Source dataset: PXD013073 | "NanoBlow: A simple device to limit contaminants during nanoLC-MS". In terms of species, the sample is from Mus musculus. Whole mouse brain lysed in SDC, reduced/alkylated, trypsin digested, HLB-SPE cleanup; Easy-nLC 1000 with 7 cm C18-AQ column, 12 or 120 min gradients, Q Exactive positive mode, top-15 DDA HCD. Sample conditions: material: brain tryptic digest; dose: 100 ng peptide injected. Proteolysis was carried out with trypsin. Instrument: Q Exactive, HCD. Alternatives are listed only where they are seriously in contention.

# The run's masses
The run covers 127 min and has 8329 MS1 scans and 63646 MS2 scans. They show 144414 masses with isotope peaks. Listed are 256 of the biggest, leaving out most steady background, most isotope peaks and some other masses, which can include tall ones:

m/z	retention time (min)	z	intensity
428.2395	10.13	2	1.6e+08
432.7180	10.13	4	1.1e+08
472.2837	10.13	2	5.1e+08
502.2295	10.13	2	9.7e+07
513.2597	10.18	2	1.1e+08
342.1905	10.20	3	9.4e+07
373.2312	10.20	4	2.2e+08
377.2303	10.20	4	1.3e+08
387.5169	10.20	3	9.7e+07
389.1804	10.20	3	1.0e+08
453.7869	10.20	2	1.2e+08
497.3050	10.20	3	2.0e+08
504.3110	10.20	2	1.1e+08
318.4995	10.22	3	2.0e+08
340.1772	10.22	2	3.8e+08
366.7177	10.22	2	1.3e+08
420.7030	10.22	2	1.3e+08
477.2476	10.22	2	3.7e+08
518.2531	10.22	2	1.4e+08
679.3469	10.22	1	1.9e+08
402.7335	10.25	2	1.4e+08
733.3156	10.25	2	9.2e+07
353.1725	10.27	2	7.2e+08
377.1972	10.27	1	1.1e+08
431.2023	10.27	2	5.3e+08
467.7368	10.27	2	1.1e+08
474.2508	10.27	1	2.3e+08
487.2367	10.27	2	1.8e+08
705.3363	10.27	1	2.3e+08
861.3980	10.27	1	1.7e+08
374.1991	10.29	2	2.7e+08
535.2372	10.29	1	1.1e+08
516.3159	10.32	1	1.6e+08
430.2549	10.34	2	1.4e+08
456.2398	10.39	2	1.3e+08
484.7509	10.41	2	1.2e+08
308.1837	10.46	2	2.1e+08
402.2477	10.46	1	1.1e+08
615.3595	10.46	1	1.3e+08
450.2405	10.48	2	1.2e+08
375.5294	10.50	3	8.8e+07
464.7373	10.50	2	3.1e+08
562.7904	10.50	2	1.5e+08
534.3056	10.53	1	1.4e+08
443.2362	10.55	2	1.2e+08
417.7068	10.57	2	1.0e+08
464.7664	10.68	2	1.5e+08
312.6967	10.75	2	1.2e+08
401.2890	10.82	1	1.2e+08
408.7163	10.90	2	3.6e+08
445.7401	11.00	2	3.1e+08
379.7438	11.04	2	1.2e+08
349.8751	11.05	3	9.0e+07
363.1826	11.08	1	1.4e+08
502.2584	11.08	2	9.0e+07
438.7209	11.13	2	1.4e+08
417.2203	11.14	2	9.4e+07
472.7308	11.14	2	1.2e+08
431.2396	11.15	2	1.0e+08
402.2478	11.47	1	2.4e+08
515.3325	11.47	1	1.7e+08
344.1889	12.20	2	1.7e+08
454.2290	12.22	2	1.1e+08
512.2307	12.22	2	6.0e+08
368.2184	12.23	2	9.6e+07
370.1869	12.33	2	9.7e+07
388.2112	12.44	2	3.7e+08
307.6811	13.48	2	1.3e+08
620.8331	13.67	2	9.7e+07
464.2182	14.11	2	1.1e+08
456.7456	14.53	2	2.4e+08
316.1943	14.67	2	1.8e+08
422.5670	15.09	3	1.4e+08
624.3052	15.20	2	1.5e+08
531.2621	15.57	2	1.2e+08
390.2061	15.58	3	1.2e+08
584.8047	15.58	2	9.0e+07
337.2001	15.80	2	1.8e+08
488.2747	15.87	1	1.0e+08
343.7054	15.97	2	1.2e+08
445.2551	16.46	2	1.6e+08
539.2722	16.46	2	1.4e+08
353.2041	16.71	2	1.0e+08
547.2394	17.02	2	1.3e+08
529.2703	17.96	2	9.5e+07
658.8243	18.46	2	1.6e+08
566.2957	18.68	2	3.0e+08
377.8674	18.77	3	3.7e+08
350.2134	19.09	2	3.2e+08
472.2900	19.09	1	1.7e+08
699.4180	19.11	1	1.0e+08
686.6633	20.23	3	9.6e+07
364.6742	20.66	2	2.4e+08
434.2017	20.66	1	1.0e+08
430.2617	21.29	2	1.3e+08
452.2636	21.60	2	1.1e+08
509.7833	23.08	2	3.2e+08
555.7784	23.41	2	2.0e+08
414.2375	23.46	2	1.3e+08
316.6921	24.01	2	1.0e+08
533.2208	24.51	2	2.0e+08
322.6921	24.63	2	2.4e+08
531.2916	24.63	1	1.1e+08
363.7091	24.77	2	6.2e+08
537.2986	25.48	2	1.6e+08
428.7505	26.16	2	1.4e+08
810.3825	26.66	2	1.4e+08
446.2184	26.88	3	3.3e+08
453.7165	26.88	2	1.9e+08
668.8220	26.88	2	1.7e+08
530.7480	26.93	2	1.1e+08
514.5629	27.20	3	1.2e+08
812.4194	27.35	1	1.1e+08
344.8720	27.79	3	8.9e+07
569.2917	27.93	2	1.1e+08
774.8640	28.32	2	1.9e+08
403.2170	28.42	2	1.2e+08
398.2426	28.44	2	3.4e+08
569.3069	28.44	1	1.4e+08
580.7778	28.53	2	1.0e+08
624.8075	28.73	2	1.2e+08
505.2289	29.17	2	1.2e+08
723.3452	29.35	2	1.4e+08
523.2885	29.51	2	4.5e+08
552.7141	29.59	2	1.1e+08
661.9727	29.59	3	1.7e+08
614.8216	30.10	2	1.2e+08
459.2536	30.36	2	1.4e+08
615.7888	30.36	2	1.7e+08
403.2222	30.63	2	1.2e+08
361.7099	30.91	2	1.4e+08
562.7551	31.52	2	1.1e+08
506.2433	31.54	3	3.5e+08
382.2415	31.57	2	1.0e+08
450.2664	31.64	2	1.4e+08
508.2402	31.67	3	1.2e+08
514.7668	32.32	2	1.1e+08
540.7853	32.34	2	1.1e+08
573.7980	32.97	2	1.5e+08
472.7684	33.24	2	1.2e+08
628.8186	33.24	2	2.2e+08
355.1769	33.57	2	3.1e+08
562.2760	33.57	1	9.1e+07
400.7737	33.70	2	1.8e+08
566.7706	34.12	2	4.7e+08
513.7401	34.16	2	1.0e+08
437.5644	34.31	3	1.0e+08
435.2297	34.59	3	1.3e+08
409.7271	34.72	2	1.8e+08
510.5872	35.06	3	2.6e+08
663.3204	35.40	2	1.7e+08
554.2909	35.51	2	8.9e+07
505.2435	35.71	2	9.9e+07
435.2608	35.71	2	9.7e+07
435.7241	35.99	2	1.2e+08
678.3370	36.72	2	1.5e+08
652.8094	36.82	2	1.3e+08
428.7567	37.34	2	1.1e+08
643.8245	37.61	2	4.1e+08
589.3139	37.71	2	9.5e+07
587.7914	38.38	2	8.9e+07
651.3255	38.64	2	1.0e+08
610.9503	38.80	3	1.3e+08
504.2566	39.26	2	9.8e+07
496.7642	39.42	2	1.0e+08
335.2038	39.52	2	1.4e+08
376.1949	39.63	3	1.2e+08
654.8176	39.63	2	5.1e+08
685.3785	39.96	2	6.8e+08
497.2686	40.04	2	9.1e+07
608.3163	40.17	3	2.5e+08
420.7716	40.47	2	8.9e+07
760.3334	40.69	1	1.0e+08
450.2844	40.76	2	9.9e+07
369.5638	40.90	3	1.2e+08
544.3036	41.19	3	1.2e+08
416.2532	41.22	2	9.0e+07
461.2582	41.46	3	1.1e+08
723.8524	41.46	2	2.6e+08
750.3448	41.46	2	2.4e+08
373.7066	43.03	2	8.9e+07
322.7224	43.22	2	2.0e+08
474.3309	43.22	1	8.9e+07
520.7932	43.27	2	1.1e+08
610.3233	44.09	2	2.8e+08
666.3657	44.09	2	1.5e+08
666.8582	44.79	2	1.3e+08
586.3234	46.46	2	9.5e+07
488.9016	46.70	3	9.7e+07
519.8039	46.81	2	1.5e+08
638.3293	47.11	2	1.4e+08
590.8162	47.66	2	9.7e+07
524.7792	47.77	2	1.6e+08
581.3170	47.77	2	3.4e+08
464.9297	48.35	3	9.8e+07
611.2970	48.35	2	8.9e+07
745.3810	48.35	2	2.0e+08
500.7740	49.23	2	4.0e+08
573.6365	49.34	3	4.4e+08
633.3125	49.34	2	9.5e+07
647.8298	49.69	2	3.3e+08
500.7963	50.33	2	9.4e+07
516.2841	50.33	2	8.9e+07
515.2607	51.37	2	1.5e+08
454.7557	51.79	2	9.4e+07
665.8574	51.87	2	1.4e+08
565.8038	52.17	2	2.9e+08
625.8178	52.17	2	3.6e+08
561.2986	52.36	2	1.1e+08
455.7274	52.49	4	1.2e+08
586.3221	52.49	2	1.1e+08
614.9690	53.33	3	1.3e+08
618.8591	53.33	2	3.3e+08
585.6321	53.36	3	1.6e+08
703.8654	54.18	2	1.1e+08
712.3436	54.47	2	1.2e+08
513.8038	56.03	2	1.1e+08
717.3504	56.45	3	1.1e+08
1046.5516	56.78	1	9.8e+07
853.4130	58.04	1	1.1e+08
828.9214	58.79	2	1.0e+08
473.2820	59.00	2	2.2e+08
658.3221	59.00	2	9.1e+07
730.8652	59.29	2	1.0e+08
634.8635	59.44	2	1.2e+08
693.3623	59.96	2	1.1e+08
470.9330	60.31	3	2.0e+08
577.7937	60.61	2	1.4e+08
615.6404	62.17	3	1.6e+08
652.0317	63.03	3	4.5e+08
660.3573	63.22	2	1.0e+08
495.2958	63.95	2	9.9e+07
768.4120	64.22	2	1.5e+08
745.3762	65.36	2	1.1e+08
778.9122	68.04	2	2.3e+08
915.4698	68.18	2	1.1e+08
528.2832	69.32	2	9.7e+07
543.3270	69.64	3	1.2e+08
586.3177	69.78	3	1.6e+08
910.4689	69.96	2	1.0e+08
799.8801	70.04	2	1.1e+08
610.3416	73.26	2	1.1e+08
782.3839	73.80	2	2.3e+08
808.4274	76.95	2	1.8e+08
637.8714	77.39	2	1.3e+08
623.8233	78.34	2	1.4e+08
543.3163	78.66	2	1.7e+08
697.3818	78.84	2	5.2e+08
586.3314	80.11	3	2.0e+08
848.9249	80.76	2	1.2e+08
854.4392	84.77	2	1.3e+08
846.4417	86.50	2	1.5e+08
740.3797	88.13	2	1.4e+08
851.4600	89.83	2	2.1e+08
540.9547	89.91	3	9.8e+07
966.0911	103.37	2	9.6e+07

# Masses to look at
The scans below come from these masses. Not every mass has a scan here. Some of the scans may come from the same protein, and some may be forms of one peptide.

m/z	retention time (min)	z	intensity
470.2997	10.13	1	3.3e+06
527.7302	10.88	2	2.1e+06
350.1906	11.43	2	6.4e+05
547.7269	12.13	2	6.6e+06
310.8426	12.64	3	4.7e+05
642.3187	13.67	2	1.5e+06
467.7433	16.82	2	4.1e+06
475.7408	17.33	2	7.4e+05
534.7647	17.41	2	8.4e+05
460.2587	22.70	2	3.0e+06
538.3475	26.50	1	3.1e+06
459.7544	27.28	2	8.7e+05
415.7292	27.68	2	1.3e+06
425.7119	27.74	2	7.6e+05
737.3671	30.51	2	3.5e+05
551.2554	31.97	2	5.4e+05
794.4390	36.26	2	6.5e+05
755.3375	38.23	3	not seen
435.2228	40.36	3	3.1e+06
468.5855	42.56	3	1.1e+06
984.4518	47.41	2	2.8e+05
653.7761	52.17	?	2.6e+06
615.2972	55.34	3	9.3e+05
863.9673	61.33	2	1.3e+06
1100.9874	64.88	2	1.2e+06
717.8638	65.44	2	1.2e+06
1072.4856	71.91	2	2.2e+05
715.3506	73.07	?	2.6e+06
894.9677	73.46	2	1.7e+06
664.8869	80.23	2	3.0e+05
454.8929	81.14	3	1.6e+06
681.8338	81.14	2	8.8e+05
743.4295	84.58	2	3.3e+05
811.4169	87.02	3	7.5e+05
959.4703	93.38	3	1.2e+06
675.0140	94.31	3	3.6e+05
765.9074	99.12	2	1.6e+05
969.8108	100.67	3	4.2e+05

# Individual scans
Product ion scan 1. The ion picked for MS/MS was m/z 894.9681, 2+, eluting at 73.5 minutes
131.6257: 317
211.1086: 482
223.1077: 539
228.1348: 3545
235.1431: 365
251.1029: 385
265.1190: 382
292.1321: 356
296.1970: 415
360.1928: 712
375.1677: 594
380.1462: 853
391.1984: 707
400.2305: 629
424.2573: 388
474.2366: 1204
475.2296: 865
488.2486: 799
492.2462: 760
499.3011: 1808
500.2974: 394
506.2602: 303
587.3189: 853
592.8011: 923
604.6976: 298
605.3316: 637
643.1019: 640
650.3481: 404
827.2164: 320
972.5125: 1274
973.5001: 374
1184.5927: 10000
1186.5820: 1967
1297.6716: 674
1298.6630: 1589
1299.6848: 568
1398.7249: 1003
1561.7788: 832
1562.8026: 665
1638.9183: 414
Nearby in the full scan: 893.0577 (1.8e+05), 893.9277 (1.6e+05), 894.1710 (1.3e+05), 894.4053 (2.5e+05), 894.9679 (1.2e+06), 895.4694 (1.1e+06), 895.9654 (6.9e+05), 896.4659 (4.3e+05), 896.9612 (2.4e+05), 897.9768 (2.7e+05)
Rank 1: VQYTLPDGSTLDVGPAR (very likely, 90%)
Fragment assignments: 211.1086 (b2-NH3), 228.1348 (b2), 265.1190 (int YT), 292.1321 (int QY), 391.1984 (b3), 400.2305 (y4), 474.2366 (b4-H2O), 492.2462 (b4), 499.3011 (y5), 506.2602 (int QYTL), 587.3189 (b5-H2O), 592.8011 (y12^2), 605.3316 (b5), 972.5125 (y10), 1184.5927 (y12), 1297.6716 (y13), 1398.7249 (y14), 1561.7788 (y15)

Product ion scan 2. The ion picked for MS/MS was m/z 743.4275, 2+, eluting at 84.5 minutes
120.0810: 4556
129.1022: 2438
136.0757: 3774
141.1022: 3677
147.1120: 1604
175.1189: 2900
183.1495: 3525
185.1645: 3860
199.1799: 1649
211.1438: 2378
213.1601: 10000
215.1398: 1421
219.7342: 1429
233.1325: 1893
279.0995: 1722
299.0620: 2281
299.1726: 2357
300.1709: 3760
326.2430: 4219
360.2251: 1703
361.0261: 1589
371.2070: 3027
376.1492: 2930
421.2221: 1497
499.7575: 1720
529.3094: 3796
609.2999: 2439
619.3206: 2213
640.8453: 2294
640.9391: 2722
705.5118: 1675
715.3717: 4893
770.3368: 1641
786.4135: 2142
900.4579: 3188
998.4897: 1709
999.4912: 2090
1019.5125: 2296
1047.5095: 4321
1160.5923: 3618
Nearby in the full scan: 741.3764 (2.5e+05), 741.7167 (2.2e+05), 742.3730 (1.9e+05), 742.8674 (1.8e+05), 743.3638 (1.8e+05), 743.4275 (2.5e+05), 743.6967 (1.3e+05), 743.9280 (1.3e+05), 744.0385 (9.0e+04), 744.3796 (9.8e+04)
Rank 1: VLIIFNAPSLQDR (near certain, 99%)
Fragment assignments: 120.0810 (Imm-F), 175.1189 (y1), 185.1645 (a2), 213.1601 (b2), 326.2430 (b3), 715.3717 (y6), 786.4135 (y7), 900.4579 (y8), 1047.5095 (y9), 1160.5923 (y10)

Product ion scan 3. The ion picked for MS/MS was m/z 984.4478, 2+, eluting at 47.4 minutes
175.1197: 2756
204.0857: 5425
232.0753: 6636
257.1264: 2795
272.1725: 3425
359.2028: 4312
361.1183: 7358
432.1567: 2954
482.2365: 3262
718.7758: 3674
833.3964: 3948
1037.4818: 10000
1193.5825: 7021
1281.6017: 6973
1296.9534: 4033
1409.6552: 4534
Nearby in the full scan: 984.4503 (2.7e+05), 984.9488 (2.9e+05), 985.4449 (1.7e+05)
Rank 1: AC[Carbamidomethyl]EAQQSGVGFC[Carbamidomethyl]NLSSPR (near certain, 99%)
Fragment assignments: 175.1197 (y1), 232.0753 (b2), 257.1264 (int QQ), 272.1725 (y2), 359.2028 (y3), 361.1183 (b3), 432.1567 (b4), 833.3964 (y7), 1037.4818 (y9), 1193.5825 (y11)

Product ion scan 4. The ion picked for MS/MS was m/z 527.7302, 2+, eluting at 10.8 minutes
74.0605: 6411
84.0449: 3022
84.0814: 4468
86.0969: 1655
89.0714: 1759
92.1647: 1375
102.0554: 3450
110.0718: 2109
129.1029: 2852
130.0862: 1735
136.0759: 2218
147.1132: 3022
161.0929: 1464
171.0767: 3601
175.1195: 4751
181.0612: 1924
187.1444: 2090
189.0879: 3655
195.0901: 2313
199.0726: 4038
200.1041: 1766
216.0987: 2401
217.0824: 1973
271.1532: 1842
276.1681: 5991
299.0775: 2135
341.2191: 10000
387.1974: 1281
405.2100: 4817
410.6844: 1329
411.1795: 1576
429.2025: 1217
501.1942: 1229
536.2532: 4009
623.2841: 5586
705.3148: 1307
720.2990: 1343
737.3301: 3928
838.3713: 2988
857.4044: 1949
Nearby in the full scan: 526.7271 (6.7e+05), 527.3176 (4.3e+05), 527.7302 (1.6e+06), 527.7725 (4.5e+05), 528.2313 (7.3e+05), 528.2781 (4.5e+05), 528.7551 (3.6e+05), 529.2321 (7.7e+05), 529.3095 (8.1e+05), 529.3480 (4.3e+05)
Rank 1: ESTNSMETR (near certain, 99%)
Fragment assignments: 74.0605 (Imm-T), 84.0449 (Imm-E-H2O), 102.0554 (a1), 175.1195 (y1), 189.0879 (a2), 199.0726 (b2-H2O), 216.0987 (int TN), 217.0824 (b2), 276.1681 (y2), 387.1974 (y3-H2O), 405.2100 (y3), 410.6844 (y7-H2O^2), 411.1795 (y7-NH3^2), 501.1942 (b5-H2O), 536.2532 (y4), 623.2841 (y5), 720.2990 (y6-NH3), 737.3301 (y6), 838.3713 (y7)

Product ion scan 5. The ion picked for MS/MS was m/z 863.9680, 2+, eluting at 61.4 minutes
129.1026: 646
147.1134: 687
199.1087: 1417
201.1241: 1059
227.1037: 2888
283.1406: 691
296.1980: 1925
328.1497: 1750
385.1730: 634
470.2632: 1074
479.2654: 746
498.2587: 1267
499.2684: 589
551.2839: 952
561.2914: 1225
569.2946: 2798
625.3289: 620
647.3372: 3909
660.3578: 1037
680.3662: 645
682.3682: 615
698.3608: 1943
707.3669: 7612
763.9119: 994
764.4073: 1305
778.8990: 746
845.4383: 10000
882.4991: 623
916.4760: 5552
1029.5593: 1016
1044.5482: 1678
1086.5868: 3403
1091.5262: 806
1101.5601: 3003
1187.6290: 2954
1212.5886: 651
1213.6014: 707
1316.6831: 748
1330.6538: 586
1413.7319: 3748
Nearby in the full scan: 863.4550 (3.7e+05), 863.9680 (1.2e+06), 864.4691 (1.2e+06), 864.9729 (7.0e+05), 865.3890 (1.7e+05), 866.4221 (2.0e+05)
Rank 1: ISLPETGLAPTPSSQTK (near certain, 99%)
Fragment assignments: 129.1026 (y1-H2O), 147.1134 (y1), 199.1087 (int PT), 201.1241 (b2), 227.1037 (int PE), 296.1980 (b3-H2O), 328.1497 (int PET), 385.1730 (int PETG), 498.2587 (int PETGL), 569.2946 (int PETGLA), 647.3372 (y6), 680.3662 (b7-H2O), 707.3669 (y14^2), 763.9119 (y15^2), 764.4073 (y15^2 M+1), 845.4383 (y8), 882.4991 (b9), 916.4760 (y9), 1029.5593 (y10), 1086.5868 (y11), 1187.6290 (y12), 1316.6831 (y13), 1413.7319 (y14)

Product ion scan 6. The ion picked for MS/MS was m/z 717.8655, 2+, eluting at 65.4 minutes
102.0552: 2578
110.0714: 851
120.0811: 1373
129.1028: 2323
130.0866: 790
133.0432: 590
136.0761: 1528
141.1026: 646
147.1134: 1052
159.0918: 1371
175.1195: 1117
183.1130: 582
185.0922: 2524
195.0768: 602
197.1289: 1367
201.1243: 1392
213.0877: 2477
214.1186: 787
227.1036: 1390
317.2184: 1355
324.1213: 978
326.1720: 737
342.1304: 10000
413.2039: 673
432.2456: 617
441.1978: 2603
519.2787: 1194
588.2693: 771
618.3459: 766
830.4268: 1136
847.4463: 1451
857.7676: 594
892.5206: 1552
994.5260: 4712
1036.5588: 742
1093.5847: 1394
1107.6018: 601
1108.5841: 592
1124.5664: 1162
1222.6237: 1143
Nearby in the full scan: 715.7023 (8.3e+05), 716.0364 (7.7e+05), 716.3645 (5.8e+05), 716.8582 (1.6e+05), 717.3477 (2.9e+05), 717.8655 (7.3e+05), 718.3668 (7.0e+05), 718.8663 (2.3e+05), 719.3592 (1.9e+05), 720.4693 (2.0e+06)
Rank 1: DPEVFQTVSDGLK (near certain, 99%)
Fragment assignments: 102.0552 (Imm-E), 120.0811 (Imm-F), 129.1028 (y1-H2O), 130.0866 (y1-NH3), 147.1134 (y1), 183.1130 (int TV-H2O), 185.0922 (a2), 195.0768 (b2-H2O), 201.1243 (int TV), 213.0877 (b2), 227.1036 (int PE), 317.2184 (y3), 324.1213 (b3-H2O), 326.1720 (int PEV), 342.1304 (b3), 413.2039 (a4), 432.2456 (y4), 441.1978 (b4), 519.2787 (y5), 588.2693 (b5), 618.3459 (y6), 830.4268 (y8-NH3), 847.4463 (y8), 994.5260 (y9), 1093.5847 (y10), 1222.6237 (y11)

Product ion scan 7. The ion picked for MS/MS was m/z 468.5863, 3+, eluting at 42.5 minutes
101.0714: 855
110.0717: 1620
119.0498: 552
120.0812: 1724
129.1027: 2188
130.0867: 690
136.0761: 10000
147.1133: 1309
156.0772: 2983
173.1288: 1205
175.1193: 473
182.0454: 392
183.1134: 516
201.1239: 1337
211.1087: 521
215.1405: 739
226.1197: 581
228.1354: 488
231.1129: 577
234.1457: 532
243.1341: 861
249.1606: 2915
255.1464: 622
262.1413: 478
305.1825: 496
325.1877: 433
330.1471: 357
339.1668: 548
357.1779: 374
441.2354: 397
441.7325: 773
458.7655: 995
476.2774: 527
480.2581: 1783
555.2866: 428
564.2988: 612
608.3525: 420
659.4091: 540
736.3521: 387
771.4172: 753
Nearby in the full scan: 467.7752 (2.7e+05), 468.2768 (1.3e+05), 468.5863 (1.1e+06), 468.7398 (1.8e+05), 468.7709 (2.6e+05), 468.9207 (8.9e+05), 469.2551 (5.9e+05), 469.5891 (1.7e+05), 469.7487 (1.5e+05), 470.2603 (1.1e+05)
Rank 1: no reliable match

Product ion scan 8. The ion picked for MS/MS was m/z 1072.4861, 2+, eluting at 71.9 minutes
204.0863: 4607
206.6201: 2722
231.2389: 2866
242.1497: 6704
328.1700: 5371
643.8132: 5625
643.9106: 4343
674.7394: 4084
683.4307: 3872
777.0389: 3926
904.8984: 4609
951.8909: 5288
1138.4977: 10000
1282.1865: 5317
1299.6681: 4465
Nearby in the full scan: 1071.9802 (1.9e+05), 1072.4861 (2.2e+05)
Rank 1: LQMPVMGM[Oxidation]TPADDFC[Carbamidomethyl]QGTK via the M+1 peak (long shot, 20%); LQMPVM[Oxidation]GMTPADDFC[Carbamidomethyl]QGTK via the M+1 peak (long shot, 15%); LQM[Oxidation]PVMGMTPADDFC[Carbamidomethyl]QGTK via the M+1 peak (long shot, 5%)
The doubt is over which residue is modified.
Fragment assignments, assuming the first: 242.1497 (b2), 328.1700 (int MPV), 1138.4977 (y10)

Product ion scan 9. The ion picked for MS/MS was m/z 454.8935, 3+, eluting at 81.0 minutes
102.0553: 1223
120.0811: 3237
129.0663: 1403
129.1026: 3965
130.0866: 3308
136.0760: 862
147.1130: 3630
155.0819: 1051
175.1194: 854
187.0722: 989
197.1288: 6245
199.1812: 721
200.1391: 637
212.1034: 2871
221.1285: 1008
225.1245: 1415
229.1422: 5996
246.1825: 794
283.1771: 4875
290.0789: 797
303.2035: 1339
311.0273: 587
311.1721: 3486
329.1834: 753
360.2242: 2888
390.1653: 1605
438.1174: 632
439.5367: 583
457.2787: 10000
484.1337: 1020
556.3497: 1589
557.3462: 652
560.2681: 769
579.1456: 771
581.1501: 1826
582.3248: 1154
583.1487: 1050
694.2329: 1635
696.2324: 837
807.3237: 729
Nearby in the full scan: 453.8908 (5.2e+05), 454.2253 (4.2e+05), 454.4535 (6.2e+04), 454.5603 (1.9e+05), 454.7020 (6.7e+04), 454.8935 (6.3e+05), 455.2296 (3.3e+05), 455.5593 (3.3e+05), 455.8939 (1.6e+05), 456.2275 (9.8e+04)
Rank 1: QIGDNLIVPGGVK with an iron(III) ion in place of three protons (+52.911 Da); the site is not settled (very likely, 90%)
Fragment assignments: 129.1026 (y1-H2O), 130.0866 (y1-NH3), 147.1130 (y1), 155.0819 (int PG), 197.1288 (int VP), 212.1034 (int PGG), 225.1245 (b2-NH3), 229.1422 (y5^2), 246.1825 (y2), 303.2035 (y3), 311.1721 (int VPGG), 360.2242 (y4), 457.2787 (y5), 556.3497 (y6), 581.1501 (b5), 694.2329 (b6), 807.3237 (b7)

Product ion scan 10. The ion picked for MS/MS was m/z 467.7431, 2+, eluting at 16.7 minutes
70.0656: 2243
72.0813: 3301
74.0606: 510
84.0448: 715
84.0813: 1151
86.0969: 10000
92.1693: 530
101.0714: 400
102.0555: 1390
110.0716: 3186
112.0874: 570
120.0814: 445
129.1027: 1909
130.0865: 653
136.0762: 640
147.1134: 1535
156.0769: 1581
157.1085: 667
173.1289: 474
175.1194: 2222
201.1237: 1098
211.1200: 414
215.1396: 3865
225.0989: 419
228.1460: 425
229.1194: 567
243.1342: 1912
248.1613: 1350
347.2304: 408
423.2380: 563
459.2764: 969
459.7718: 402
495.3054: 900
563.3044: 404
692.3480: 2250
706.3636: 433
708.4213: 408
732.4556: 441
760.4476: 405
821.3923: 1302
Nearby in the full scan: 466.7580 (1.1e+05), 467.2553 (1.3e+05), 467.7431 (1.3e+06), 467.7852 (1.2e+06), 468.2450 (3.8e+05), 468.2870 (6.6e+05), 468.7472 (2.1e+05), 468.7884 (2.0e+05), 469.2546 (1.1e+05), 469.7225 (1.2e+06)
Rank 1: LEESEVTK (near certain, 99%)
Fragment assignments: 72.0813 (Imm-V), 74.0606 (Imm-T), 84.0448 (Imm-E-H2O), 84.0813 (Imm-K-NH3), 86.0969 (Imm-L/I), 102.0555 (Imm-E), 129.1027 (y1-H2O), 130.0865 (y1-NH3), 147.1134 (y1), 173.1289 (int VT-CO), 201.1237 (int VT), 215.1396 (a2), 229.1194 (int EV), 243.1342 (b2), 248.1613 (y2), 347.2304 (y3), 563.3044 (y5), 692.3480 (y6), 821.3923 (y7)

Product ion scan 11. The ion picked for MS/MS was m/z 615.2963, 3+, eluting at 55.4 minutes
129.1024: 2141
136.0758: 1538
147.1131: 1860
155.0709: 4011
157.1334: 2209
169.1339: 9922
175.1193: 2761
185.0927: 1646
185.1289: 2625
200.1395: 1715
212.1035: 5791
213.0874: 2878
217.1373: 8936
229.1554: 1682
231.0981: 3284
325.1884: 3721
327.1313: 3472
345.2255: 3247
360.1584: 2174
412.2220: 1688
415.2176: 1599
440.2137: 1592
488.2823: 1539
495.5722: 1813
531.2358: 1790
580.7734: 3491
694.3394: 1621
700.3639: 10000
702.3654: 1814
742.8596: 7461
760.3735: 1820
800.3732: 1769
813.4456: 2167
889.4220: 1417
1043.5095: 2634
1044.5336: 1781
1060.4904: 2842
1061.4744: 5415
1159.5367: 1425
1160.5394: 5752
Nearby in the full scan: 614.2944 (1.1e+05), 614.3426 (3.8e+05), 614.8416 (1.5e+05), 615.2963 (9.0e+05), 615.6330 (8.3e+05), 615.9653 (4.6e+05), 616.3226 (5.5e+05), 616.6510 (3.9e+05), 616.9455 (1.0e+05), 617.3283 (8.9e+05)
Rank 1: IMDPNIVGN[Deamidated]EHYDVAR (very likely, 95%)
Fragment assignments: 136.0758 (Imm-Y), 175.1193 (y1), 217.1373 (a2), 325.1884 (int PNI), 327.1313 (int DPN), 345.2255 (y3), 360.1584 (b3), 440.2137 (int DPNI), 531.2358 (y9^2), 580.7734 (y10^2), 694.3394 (y12^2), 742.8596 (y13^2), 760.3735 (y6), 800.3732 (y14^2), 889.4220 (y7), 1061.4744 (y9), 1160.5394 (y10)

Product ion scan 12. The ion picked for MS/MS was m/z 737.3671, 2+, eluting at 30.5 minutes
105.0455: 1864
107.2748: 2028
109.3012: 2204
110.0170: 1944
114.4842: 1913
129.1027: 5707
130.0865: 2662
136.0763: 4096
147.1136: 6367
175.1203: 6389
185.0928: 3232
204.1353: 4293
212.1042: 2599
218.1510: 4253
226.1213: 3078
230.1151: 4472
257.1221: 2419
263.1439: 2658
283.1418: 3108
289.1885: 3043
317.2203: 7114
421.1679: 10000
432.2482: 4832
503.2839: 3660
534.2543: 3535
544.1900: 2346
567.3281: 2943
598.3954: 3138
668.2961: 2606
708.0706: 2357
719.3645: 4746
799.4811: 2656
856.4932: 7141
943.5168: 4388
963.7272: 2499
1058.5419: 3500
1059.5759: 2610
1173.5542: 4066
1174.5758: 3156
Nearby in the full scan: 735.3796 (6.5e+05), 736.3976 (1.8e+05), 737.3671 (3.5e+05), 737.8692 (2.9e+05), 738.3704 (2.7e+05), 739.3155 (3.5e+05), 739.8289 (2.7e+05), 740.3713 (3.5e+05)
Rank 1: GATADDSGGGSPVLAAK (near certain, 99%)
Fragment assignments: 129.1027 (y1-H2O), 130.0865 (y1-NH3), 147.1136 (y1), 212.1042 (b3-H2O), 218.1510 (y2), 230.1151 (b3), 283.1418 (b4-H2O), 289.1885 (y3), 598.3954 (y6), 856.4932 (y10), 943.5168 (y11)

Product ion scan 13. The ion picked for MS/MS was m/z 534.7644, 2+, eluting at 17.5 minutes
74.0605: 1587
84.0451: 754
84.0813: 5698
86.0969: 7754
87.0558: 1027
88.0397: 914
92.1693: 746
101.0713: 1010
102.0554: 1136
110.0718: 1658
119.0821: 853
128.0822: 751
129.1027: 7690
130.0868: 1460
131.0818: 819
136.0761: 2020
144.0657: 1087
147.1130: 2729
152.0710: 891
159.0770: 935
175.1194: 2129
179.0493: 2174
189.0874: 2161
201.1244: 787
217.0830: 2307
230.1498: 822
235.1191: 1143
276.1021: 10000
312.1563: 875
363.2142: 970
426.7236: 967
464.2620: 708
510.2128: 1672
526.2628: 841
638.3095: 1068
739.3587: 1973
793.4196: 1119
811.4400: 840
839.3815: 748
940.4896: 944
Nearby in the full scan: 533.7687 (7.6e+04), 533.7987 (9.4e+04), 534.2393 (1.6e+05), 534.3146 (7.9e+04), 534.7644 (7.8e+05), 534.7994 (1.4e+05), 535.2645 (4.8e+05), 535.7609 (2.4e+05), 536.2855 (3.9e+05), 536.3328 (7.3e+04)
Rank 1: DTLTKPHPC[Carbamidomethyl] (near certain, 99%)
Fragment assignments: 74.0605 (Imm-T), 84.0813 (Imm-K-NH3), 86.0969 (Imm-L/I), 88.0397 (a1), 110.0718 (Imm-H), 179.0493 (y1), 189.0874 (a2), 217.0830 (b2), 230.1498 (int TK), 235.1191 (int PH), 276.1021 (y2), 312.1563 (b3-H2O), 363.2142 (int KPH), 426.7236 (y7^2), 464.2620 (int TKPH), 510.2128 (y4), 638.3095 (y5), 739.3587 (y6), 793.4196 (b7)

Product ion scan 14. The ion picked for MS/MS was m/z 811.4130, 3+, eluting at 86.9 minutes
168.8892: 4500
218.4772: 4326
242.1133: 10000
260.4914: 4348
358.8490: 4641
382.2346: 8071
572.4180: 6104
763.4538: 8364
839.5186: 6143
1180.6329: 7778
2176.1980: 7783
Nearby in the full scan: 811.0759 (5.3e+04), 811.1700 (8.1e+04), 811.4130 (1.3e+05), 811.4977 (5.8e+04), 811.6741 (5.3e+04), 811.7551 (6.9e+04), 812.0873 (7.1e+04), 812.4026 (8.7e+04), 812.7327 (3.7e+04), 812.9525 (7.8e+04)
Rank 1: no confident match

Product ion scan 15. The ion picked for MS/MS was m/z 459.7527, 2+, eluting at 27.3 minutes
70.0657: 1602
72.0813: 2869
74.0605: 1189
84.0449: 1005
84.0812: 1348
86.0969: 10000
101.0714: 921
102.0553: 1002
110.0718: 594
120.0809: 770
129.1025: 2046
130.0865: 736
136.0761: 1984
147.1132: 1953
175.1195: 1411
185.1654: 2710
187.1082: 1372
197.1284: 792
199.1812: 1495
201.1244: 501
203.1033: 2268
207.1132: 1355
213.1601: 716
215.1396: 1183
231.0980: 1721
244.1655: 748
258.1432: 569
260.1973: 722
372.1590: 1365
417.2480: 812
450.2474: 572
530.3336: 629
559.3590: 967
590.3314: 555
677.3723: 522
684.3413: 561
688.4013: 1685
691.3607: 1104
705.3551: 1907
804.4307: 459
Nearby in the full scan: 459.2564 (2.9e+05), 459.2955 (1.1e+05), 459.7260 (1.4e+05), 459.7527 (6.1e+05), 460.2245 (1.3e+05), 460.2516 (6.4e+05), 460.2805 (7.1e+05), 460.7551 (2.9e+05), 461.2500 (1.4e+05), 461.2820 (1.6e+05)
Rank 1: TEEVTALR (very likely, 90%)
Fragment assignments: 72.0813 (Imm-V), 74.0605 (a1), 84.0449 (Imm-E-H2O), 86.0969 (Imm-L/I), 102.0553 (Imm-E), 175.1195 (y1), 203.1033 (a2), 231.0980 (b2), 559.3590 (y5), 688.4013 (y6)

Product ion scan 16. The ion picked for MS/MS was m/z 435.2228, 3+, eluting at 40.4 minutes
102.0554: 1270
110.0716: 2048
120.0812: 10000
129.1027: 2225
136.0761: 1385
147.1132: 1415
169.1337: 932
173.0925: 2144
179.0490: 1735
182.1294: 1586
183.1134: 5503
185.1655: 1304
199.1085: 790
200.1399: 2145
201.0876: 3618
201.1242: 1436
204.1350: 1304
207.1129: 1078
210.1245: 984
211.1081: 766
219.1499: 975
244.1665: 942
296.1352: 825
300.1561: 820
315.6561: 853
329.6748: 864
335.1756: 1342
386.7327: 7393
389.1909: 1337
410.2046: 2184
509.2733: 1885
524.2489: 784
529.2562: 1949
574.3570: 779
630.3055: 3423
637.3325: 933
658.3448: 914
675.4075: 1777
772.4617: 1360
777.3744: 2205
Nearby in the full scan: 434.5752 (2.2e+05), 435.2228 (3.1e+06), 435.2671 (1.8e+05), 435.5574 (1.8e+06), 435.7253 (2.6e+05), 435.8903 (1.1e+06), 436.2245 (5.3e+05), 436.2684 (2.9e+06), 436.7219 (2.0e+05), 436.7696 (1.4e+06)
Rank 1: QVAEVFTGHMGK (near certain, 99%)
Fragment assignments: 102.0554 (Imm-E), 110.0716 (Imm-H), 120.0812 (Imm-F), 129.1027 (y1-H2O), 147.1132 (y1), 173.0925 (int AE-CO), 200.1399 (a2), 201.0876 (int AE), 204.1350 (y2), 210.1245 (b2-H2O), 211.1081 (b2-NH3), 296.1352 (int TGH), 300.1561 (int VAE), 315.6561 (y6^2), 335.1756 (y3), 389.1909 (y7^2), 410.2046 (b4-H2O), 509.2733 (b5-H2O), 529.2562 (y5), 630.3055 (y6), 777.3744 (y7)

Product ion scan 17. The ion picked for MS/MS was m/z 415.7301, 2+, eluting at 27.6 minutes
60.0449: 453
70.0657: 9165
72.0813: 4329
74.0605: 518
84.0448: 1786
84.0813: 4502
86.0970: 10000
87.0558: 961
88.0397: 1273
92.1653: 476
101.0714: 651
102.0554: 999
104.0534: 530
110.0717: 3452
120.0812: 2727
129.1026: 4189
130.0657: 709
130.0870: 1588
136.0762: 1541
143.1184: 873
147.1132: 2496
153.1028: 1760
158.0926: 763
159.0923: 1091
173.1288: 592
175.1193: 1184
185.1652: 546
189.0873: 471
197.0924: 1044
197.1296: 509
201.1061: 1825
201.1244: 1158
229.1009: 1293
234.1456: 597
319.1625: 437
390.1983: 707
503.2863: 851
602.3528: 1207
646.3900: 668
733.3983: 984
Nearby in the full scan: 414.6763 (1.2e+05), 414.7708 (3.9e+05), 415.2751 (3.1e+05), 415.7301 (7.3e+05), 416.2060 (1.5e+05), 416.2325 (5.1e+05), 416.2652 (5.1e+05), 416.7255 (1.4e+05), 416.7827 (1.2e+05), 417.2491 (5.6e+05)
Rank 1: PMVLAGDK (near certain, 99%)
Fragment assignments: 70.0657 (Imm-P), 72.0813 (Imm-V), 84.0813 (Imm-K-NH3), 86.0970 (Imm-L/I), 88.0397 (Imm-D), 104.0534 (Imm-M), 129.1026 (y1-H2O), 130.0870 (y1-NH3), 147.1132 (y1), 201.1061 (a2), 229.1009 (b2), 319.1625 (y3), 390.1983 (y4), 503.2863 (y5), 602.3528 (y6), 733.3983 (y7)

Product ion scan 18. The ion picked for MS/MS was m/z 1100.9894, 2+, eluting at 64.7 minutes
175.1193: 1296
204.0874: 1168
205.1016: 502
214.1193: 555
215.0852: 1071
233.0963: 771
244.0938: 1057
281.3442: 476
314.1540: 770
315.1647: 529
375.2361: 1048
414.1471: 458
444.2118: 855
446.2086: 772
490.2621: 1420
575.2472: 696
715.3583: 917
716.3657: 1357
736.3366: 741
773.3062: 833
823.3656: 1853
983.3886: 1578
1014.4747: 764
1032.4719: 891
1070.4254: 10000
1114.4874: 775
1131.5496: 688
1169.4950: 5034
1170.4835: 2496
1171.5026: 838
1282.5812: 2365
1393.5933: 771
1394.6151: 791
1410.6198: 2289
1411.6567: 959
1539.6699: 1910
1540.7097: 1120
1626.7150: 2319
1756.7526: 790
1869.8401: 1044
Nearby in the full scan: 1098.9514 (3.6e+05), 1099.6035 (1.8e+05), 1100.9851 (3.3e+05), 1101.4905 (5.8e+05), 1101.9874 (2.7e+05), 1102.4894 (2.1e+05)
Rank 1: MTVNESEQLVSC[Carbamidomethyl]SMDDTVR (near certain, 99%)
Fragment assignments: 175.1193 (y1), 205.1016 (a2), 214.1193 (int VN), 215.0852 (b2-H2O), 233.0963 (b2), 244.0938 (int NE), 314.1540 (b3-H2O), 315.1647 (int TVN), 375.2361 (y3), 444.2118 (int TVNE), 446.2086 (b4), 490.2621 (y4), 575.2472 (b5), 736.3366 (y6), 773.3062 (b7-H2O), 823.3656 (y7), 983.3886 (y8), 1032.4719 (b9), 1070.4254 (y9), 1131.5496 (b10), 1169.4950 (y10), 1282.5812 (y11), 1393.5933 (y12-NH3), 1410.6198 (y12), 1539.6699 (y13), 1626.7150 (y14)

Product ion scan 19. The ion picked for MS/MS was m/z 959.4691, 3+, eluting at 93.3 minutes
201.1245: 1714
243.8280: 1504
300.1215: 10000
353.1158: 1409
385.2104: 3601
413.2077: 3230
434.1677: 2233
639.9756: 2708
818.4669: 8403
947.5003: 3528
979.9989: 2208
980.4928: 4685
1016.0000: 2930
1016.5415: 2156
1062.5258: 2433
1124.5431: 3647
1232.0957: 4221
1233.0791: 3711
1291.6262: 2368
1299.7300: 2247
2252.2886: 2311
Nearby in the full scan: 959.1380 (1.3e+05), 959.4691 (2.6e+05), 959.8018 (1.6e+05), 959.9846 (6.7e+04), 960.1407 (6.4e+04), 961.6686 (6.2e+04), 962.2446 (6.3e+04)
Rank 1: no peptide assigned

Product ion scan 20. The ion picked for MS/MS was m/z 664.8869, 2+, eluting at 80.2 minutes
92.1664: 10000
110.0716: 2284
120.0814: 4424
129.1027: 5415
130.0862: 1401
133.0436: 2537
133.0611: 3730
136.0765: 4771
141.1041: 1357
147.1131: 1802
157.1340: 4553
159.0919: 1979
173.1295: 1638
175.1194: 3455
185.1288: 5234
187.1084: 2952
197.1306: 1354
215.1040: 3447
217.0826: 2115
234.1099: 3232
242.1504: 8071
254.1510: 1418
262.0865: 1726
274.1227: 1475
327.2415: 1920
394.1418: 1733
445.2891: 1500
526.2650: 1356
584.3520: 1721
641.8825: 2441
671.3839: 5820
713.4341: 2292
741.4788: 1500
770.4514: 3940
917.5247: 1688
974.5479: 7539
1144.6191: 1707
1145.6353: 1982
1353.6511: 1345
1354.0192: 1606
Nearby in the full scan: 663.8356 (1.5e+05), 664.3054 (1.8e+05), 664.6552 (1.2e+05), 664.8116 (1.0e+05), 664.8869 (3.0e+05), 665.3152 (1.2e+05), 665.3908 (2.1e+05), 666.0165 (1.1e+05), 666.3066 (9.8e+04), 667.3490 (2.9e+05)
Rank 1: ALGLGFVSPAQLR (near certain, 99%)
Fragment assignments: 120.0814 (Imm-F), 157.1340 (a2), 175.1194 (y1), 185.1288 (b2), 242.1504 (b3), 584.3520 (y5), 671.3839 (y6), 770.4514 (y7), 917.5247 (y8), 974.5479 (y9)

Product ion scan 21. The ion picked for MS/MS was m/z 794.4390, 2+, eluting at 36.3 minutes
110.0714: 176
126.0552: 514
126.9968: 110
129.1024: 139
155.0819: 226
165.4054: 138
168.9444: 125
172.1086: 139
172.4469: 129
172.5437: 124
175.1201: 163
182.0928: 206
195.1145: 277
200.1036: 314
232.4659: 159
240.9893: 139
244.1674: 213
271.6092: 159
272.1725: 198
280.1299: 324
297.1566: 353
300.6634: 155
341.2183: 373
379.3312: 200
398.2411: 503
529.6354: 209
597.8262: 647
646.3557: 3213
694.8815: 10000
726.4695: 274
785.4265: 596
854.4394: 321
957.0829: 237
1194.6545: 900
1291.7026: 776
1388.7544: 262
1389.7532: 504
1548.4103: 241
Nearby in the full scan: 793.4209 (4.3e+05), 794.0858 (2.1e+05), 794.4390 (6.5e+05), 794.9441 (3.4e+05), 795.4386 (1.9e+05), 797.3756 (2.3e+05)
Rank 1: QAPPPSQTLAAQGPPK (very likely, 90%)
Fragment assignments: 129.1024 (y1-H2O), 155.0819 (int GP), 172.1086 (a2), 182.0928 (b2-H2O), 195.1145 (int PP), 200.1036 (b2), 244.1674 (y2), 280.1299 (b3-NH3), 297.1566 (b3), 341.2183 (y3), 398.2411 (y4), 597.8262 (y12^2), 646.3557 (y13^2), 694.8815 (y14^2), 785.4265 (precursor-H2O^2), 1194.6545 (y12), 1291.7026 (y13), 1388.7544 (y14)

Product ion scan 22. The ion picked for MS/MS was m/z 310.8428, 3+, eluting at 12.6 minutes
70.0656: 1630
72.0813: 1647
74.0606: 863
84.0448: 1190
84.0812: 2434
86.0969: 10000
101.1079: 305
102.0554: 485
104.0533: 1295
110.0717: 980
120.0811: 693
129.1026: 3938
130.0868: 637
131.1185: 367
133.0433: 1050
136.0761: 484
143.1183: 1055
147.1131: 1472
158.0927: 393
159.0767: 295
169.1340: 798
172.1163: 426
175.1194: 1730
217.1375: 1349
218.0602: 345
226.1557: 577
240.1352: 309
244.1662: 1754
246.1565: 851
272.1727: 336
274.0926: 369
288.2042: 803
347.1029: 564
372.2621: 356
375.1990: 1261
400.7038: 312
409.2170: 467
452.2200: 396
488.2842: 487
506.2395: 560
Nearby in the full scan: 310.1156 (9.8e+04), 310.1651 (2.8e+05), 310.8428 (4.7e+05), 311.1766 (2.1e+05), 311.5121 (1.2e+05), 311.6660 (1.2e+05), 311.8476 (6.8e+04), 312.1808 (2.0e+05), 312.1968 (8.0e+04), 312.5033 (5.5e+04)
Rank 1: LC[Carbamidomethyl]GEVKPK (near certain, 98%)
Fragment assignments: 70.0656 (Imm-P), 72.0813 (Imm-V), 74.0606 (y1^2), 84.0448 (Imm-E-H2O), 84.0812 (Imm-K-NH3), 86.0969 (Imm-L/I), 101.1079 (Imm-K), 102.0554 (Imm-E), 129.1026 (y1-H2O), 130.0868 (y1-NH3), 133.0433 (Imm-C(cam)), 147.1131 (y1), 218.0602 (int C[Carbamidomethyl]G), 226.1557 (y2-H2O), 244.1662 (y2), 347.1029 (int C[Carbamidomethyl]GE), 372.2621 (y3), 400.7038 (y7-NH3^2), 409.2170 (y7^2)

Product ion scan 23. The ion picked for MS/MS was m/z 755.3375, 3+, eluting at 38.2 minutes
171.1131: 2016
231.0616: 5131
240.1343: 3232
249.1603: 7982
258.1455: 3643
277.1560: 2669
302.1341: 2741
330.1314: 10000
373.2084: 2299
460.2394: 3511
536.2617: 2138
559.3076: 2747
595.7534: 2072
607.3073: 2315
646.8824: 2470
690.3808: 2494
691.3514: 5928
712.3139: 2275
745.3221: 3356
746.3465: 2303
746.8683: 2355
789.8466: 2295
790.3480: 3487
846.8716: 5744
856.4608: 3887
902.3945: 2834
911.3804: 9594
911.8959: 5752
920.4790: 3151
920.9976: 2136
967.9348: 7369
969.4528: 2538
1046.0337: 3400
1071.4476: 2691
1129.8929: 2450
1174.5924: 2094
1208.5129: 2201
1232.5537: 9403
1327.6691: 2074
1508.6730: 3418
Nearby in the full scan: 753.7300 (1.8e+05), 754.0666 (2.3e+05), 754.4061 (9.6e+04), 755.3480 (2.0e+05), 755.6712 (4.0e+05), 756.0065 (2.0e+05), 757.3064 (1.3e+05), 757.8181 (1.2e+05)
Rank 1: DDVIENAPTTHTEEYSGEEK (very likely, 90%)
Fragment assignments: 231.0616 (b2), 258.1455 (y2-H2O), 302.1341 (a3), 330.1314 (b3), 595.7534 (y10-H2O^2), 712.3139 (y6), 745.3221 (y13-H2O^2), 789.8466 (y14^2), 790.3480 (y14^2 M+1), 846.8716 (y15^2), 902.3945 (y16-H2O^2), 967.9348 (y17^2), 1071.4476 (y9), 1208.5129 (y10)

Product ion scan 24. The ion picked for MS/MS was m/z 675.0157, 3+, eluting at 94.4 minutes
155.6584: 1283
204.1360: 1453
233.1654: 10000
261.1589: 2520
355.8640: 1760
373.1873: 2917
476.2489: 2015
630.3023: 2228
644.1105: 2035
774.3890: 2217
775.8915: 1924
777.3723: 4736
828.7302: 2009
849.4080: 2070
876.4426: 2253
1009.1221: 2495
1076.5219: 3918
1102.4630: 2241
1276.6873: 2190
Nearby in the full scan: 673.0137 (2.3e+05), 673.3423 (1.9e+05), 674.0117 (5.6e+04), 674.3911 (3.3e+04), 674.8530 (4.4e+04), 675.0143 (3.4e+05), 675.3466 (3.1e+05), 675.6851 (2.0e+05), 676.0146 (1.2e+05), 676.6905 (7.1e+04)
Compared with scan 16, this peptide measures about 719.38 Da heavier. Shared peaks include scan 16's y2, y6 and y7.
Rank 1: FLSQPFQVAEVFTGHMGK (very likely, 90%)
Fragment assignments: 204.1360 (y2), 233.1654 (a2), 261.1589 (b2), 373.1873 (int QPF), 476.2489 (b4), 630.3023 (y6), 774.3890 (y14^2), 777.3723 (y7), 876.4426 (y8), 1076.5219 (y10)

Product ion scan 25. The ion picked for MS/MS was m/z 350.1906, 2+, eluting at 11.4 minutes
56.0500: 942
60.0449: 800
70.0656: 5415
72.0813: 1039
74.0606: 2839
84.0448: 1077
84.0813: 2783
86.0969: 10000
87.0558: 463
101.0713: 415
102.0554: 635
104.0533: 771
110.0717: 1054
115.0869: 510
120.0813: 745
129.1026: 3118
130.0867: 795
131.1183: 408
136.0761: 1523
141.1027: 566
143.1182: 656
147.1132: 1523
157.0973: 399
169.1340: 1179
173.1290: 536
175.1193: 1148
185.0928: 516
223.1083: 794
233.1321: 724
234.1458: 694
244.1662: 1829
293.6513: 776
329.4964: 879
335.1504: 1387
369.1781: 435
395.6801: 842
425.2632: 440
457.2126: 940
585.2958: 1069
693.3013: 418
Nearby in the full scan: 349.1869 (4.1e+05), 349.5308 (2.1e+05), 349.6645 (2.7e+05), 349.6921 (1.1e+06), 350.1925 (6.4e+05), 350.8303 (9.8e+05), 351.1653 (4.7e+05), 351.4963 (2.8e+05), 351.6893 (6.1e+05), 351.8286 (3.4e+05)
Rank 1: SPGVDPK (very likely, 90%)
Fragment assignments: 60.0449 (a1), 70.0656 (Imm-P), 72.0813 (Imm-V), 84.0813 (Imm-K-NH3), 129.1026 (y1-H2O), 130.0867 (y1-NH3), 147.1132 (y1), 157.0973 (a2), 185.0928 (b2), 244.1662 (y2), 369.1781 (int PGVD)

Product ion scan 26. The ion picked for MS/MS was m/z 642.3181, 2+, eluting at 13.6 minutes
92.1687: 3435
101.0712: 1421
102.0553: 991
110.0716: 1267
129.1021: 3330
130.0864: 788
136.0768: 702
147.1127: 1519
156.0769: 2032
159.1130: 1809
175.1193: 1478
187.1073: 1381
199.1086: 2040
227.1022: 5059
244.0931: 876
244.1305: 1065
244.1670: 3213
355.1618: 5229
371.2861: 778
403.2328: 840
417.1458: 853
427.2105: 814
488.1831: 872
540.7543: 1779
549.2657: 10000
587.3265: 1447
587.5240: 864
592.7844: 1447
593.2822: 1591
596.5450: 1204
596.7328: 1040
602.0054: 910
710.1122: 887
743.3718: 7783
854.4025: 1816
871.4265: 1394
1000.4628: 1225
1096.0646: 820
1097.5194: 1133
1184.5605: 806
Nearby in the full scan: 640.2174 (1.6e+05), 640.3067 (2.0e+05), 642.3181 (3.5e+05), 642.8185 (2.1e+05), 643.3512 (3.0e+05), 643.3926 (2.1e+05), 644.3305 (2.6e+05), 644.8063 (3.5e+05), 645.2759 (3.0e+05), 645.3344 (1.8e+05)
Rank 1: VSPEQPQDQQK (near certain, 99%)
Fragment assignments: 101.0712 (Imm-Q), 102.0553 (Imm-E), 129.1021 (y1-H2O), 130.0864 (y1-NH3), 147.1127 (y1), 159.1130 (a2), 187.1073 (b2), 199.1086 (int PE-CO), 227.1022 (int PE), 244.0931 (int QD), 355.1618 (int PEQ), 403.2328 (y3), 427.2105 (y7-H2O^2), 540.7543 (y9-NH3^2), 549.2657 (y9^2), 592.7844 (y10^2), 593.2822 (y10^2 M+1), 743.3718 (y6), 854.4025 (y7-NH3), 871.4265 (y7), 1000.4628 (y8), 1097.5194 (y9), 1184.5605 (y10)

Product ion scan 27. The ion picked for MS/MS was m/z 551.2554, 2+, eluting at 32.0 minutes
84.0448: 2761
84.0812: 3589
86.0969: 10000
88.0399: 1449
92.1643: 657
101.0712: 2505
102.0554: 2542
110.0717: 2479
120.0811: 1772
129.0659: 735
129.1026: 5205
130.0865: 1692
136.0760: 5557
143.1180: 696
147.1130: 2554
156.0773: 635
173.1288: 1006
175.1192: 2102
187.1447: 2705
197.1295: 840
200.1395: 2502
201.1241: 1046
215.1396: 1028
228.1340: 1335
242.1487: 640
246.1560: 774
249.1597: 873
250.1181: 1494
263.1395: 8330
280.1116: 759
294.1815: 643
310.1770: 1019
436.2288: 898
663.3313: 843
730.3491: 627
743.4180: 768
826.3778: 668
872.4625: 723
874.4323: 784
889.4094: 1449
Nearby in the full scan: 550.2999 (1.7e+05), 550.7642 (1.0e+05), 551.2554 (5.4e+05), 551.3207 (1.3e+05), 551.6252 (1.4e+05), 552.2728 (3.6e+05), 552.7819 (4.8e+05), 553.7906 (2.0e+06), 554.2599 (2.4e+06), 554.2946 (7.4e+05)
Rank 1: not identified

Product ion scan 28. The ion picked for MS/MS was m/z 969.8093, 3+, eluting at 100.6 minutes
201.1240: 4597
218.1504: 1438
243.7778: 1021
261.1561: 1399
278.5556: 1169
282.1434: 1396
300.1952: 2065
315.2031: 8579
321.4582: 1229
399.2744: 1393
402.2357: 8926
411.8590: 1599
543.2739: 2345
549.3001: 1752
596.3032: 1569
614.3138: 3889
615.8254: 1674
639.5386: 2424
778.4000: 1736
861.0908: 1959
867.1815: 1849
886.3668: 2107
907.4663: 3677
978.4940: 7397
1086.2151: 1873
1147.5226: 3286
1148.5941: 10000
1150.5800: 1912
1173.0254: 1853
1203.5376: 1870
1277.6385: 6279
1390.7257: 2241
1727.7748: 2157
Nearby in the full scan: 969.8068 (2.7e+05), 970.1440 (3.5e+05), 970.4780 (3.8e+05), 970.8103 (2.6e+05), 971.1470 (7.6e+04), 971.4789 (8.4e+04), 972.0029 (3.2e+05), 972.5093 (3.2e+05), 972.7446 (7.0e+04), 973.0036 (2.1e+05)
Rank 1: SLVQDAPLSDC[Carbamidomethyl]TETIEGLAEQTFSPAK (near certain, 99%)
Fragment assignments: 201.1240 (b2), 218.1504 (y2), 300.1952 (b3), 315.2031 (y3), 402.2357 (y4), 543.2739 (b5), 549.3001 (y5), 596.3032 (b6-H2O), 614.3138 (b6), 778.4000 (y7), 907.4663 (y8), 978.4940 (y9), 1148.5941 (y11), 1277.6385 (y12), 1390.7257 (y13)

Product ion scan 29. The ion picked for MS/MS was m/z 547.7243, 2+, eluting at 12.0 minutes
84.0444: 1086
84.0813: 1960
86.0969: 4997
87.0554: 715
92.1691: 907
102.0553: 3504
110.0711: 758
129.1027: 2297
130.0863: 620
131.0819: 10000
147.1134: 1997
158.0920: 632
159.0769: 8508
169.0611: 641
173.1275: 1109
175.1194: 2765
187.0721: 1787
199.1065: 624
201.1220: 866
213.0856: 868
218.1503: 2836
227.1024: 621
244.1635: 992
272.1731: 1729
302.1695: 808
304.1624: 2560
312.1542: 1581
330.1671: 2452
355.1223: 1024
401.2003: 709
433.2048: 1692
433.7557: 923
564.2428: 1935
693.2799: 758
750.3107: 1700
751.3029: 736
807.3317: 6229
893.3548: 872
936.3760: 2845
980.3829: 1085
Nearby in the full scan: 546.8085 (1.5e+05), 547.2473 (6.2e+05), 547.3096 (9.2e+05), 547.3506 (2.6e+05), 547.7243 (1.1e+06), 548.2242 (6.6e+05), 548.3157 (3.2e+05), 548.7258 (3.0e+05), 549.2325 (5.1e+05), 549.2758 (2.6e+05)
Rank 1: SAEGGEMEER (near certain, 99%)
Fragment assignments: 84.0444 (Imm-E-H2O), 102.0553 (Imm-E), 131.0819 (a2), 158.0920 (y1-NH3), 159.0769 (b2), 169.0611 (int EG-H2O), 175.1194 (y1), 187.0721 (int EG), 304.1624 (y2), 433.2048 (y3), 564.2428 (y4), 750.3107 (y6), 807.3317 (y7), 936.3760 (y8)

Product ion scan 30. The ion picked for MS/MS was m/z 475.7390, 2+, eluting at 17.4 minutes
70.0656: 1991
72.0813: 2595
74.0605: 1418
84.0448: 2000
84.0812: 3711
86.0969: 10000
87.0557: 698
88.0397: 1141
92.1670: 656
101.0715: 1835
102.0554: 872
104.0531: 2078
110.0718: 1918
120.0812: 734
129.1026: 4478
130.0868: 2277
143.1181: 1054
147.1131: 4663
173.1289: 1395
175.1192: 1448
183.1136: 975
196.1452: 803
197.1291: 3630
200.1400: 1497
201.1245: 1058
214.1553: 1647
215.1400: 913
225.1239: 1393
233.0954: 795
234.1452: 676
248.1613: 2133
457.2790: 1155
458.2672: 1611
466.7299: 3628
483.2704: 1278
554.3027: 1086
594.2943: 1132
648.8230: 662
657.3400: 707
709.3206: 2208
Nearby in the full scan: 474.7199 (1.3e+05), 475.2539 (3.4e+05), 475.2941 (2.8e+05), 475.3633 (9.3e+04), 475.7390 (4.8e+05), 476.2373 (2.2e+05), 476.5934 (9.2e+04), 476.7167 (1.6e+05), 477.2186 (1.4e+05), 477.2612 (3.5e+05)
Rank 1: QLDSC[Carbamidomethyl]VTK (near certain, 99%)
Fragment assignments: 72.0813 (Imm-V), 74.0605 (Imm-T), 84.0448 (Imm-Q-NH3), 84.0812 (Imm-K-NH3), 86.0969 (Imm-L/I), 88.0397 (Imm-D), 101.0715 (a1), 129.1026 (y1-H2O), 130.0868 (y1-NH3), 147.1131 (y1), 173.1289 (int VT-CO), 183.1136 (int VT-H2O), 201.1245 (int VT), 214.1553 (a2), 225.1239 (b2-NH3), 248.1613 (y2), 466.7299 (precursor-H2O^2), 594.2943 (y5), 709.3206 (y6)

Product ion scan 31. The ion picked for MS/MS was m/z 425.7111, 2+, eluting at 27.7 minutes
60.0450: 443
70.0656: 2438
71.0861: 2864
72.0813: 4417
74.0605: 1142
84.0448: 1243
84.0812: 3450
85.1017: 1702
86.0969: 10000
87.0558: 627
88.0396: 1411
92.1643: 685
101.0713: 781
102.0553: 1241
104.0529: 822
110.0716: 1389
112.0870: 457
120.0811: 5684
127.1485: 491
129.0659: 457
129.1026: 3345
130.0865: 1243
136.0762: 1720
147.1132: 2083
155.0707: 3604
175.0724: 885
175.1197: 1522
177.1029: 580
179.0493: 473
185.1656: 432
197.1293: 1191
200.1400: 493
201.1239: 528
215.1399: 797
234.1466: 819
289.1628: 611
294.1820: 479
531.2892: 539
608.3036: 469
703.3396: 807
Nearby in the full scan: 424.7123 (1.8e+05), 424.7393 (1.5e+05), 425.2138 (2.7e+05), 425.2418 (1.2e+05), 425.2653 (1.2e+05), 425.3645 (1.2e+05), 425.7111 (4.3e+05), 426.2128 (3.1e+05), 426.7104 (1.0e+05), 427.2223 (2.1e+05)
Rank 1: FGDELGGR (near certain, 99%)
Fragment assignments: 84.0448 (Imm-E-H2O), 86.0969 (Imm-L/I), 88.0396 (Imm-D), 102.0553 (Imm-E), 112.0870 (Imm-R-NH3), 120.0811 (Imm-F), 175.1197 (y1), 177.1029 (a2), 289.1628 (y3), 531.2892 (y5), 703.3396 (y7)

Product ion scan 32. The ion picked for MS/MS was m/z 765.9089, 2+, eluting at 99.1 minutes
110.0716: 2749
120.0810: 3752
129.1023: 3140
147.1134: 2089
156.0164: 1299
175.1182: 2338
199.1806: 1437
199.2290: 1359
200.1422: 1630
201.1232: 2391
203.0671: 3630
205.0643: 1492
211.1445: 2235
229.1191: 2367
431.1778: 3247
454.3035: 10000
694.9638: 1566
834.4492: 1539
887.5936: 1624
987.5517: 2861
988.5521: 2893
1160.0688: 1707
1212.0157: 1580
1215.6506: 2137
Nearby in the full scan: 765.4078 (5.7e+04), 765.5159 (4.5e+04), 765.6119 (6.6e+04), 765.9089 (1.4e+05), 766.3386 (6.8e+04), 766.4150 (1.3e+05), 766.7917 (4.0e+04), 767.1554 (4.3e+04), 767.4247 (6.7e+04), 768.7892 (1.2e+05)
Rank 1: DSLDLASDFLPPIK (very likely, 90%)
Fragment assignments: 120.0810 (Imm-F), 129.1023 (y1-H2O), 147.1134 (y1), 201.1232 (int SL), 203.0671 (b2), 211.1445 (int LP), 229.1191 (int LD), 431.1778 (b4), 454.3035 (y4), 987.5517 (y9), 988.5521 (y9 M+1), 1215.6506 (y11)

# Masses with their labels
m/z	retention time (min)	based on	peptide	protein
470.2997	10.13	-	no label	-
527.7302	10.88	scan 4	ESTNSMETR	Vbp1
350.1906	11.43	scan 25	SPGVDPK	Pclo
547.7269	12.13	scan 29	SAEGGEMEER	Atp2b3
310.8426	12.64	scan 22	LC[Carbamidomethyl]GEVKPK	Kif21a
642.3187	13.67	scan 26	VSPEQPQDQQK	Pclo
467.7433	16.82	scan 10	LEESEVTK	Pclo
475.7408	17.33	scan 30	QLDSC[Carbamidomethyl]VTK	Fam136a
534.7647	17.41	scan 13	DTLTKPHPC[Carbamidomethyl]	Cpne6
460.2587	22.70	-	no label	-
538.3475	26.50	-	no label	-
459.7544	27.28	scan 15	TEEVTALR	Kif21a
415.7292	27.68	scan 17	PMVLAGDK	Cacna2d1
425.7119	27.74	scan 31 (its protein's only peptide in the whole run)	FGDELGGR	Cacna1b (rests on one peptide)
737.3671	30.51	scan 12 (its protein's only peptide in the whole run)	GATADDSGGGSPVLAAK	Fmn2 (rests on one peptide)
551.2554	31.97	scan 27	no label	-
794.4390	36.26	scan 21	QAPPPSQTLAAQGPPK	Pclo
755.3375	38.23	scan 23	DDVIENAPTTHTEEYSGEEK	a variant or close relative of Prmt5
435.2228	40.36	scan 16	QVAEVFTGHMGK	Atp5f1b
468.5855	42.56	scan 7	no label	-
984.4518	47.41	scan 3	AC[Carbamidomethyl]EAQQSGVGFC[Carbamidomethyl]NLSSPR	Slc6a5
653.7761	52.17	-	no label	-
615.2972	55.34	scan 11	IMDPNIVGN[Deamidated]EHYDVAR	Atp5f1b
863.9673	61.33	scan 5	ISLPETGLAPTPSSQTK	Pclo
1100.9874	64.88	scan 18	MTVNESEQLVSC[Carbamidomethyl]SMDDTVR	Wdr1
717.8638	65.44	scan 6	DPEVFQTVSDGLK	Ehd3
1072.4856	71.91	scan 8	LQMPVMGM[Oxidation]TPADDFC[Carbamidomethyl]QGTK via the M+1 peak (only a guess)	Dpysl4, if the peptide is right
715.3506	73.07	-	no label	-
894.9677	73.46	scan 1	VQYTLPDGSTLDVGPAR	Actr1b
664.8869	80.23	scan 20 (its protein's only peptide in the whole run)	ALGLGFVSPAQLR	Atpaf1 (rests on one peptide)
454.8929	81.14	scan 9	QIGDNLIVPGGVK, carrying an iron(III) ion in place of three protons (+52.911 Da) at an undetermined site	Dpysl3
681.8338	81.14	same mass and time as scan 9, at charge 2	QIGDNLIVPGGVK and an iron(III) ion in place of three protons (+52.911 Da), position not fixed by the fragments	Dpysl3
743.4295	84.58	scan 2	VLIIFNAPSLQDR	Iqsec2
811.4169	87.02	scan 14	no label	-
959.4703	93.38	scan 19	no label	-
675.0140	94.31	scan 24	FLSQPFQVAEVFTGHMGK	Atp5f1b
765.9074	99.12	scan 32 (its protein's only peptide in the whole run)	DSLDLASDFLPPIK	Aqp4 (rests on one peptide)
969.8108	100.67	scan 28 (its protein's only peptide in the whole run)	SLVQDAPLSDC[Carbamidomethyl]TETIEGLAEQTFSPAK	Add1 (rests on one peptide)

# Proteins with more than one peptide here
- Scans 5, 10, 21, 25 and 26: 5 peptides of Protein piccolo (Pclo, Q9QYX7). These scans cover residues 904-919, 1130-1137, 1377-1387, 2267-2283 and 4544-4550 of its 5068 residues.
- Scans 11, 16 and 24: 3 peptides of ATP synthase F(1) complex catalytic subunit beta, mitochondrial (Atp5f1b, P56480). These scans cover residues 407-422 and 463-480 of its 529 residues.
- Scans 15 and 22: 2 peptides of Kinesin-like protein KIF21A (Kif21a, Q9QXL2). These scans cover residues 829-836 and 1145-1152 of its 1672 residues.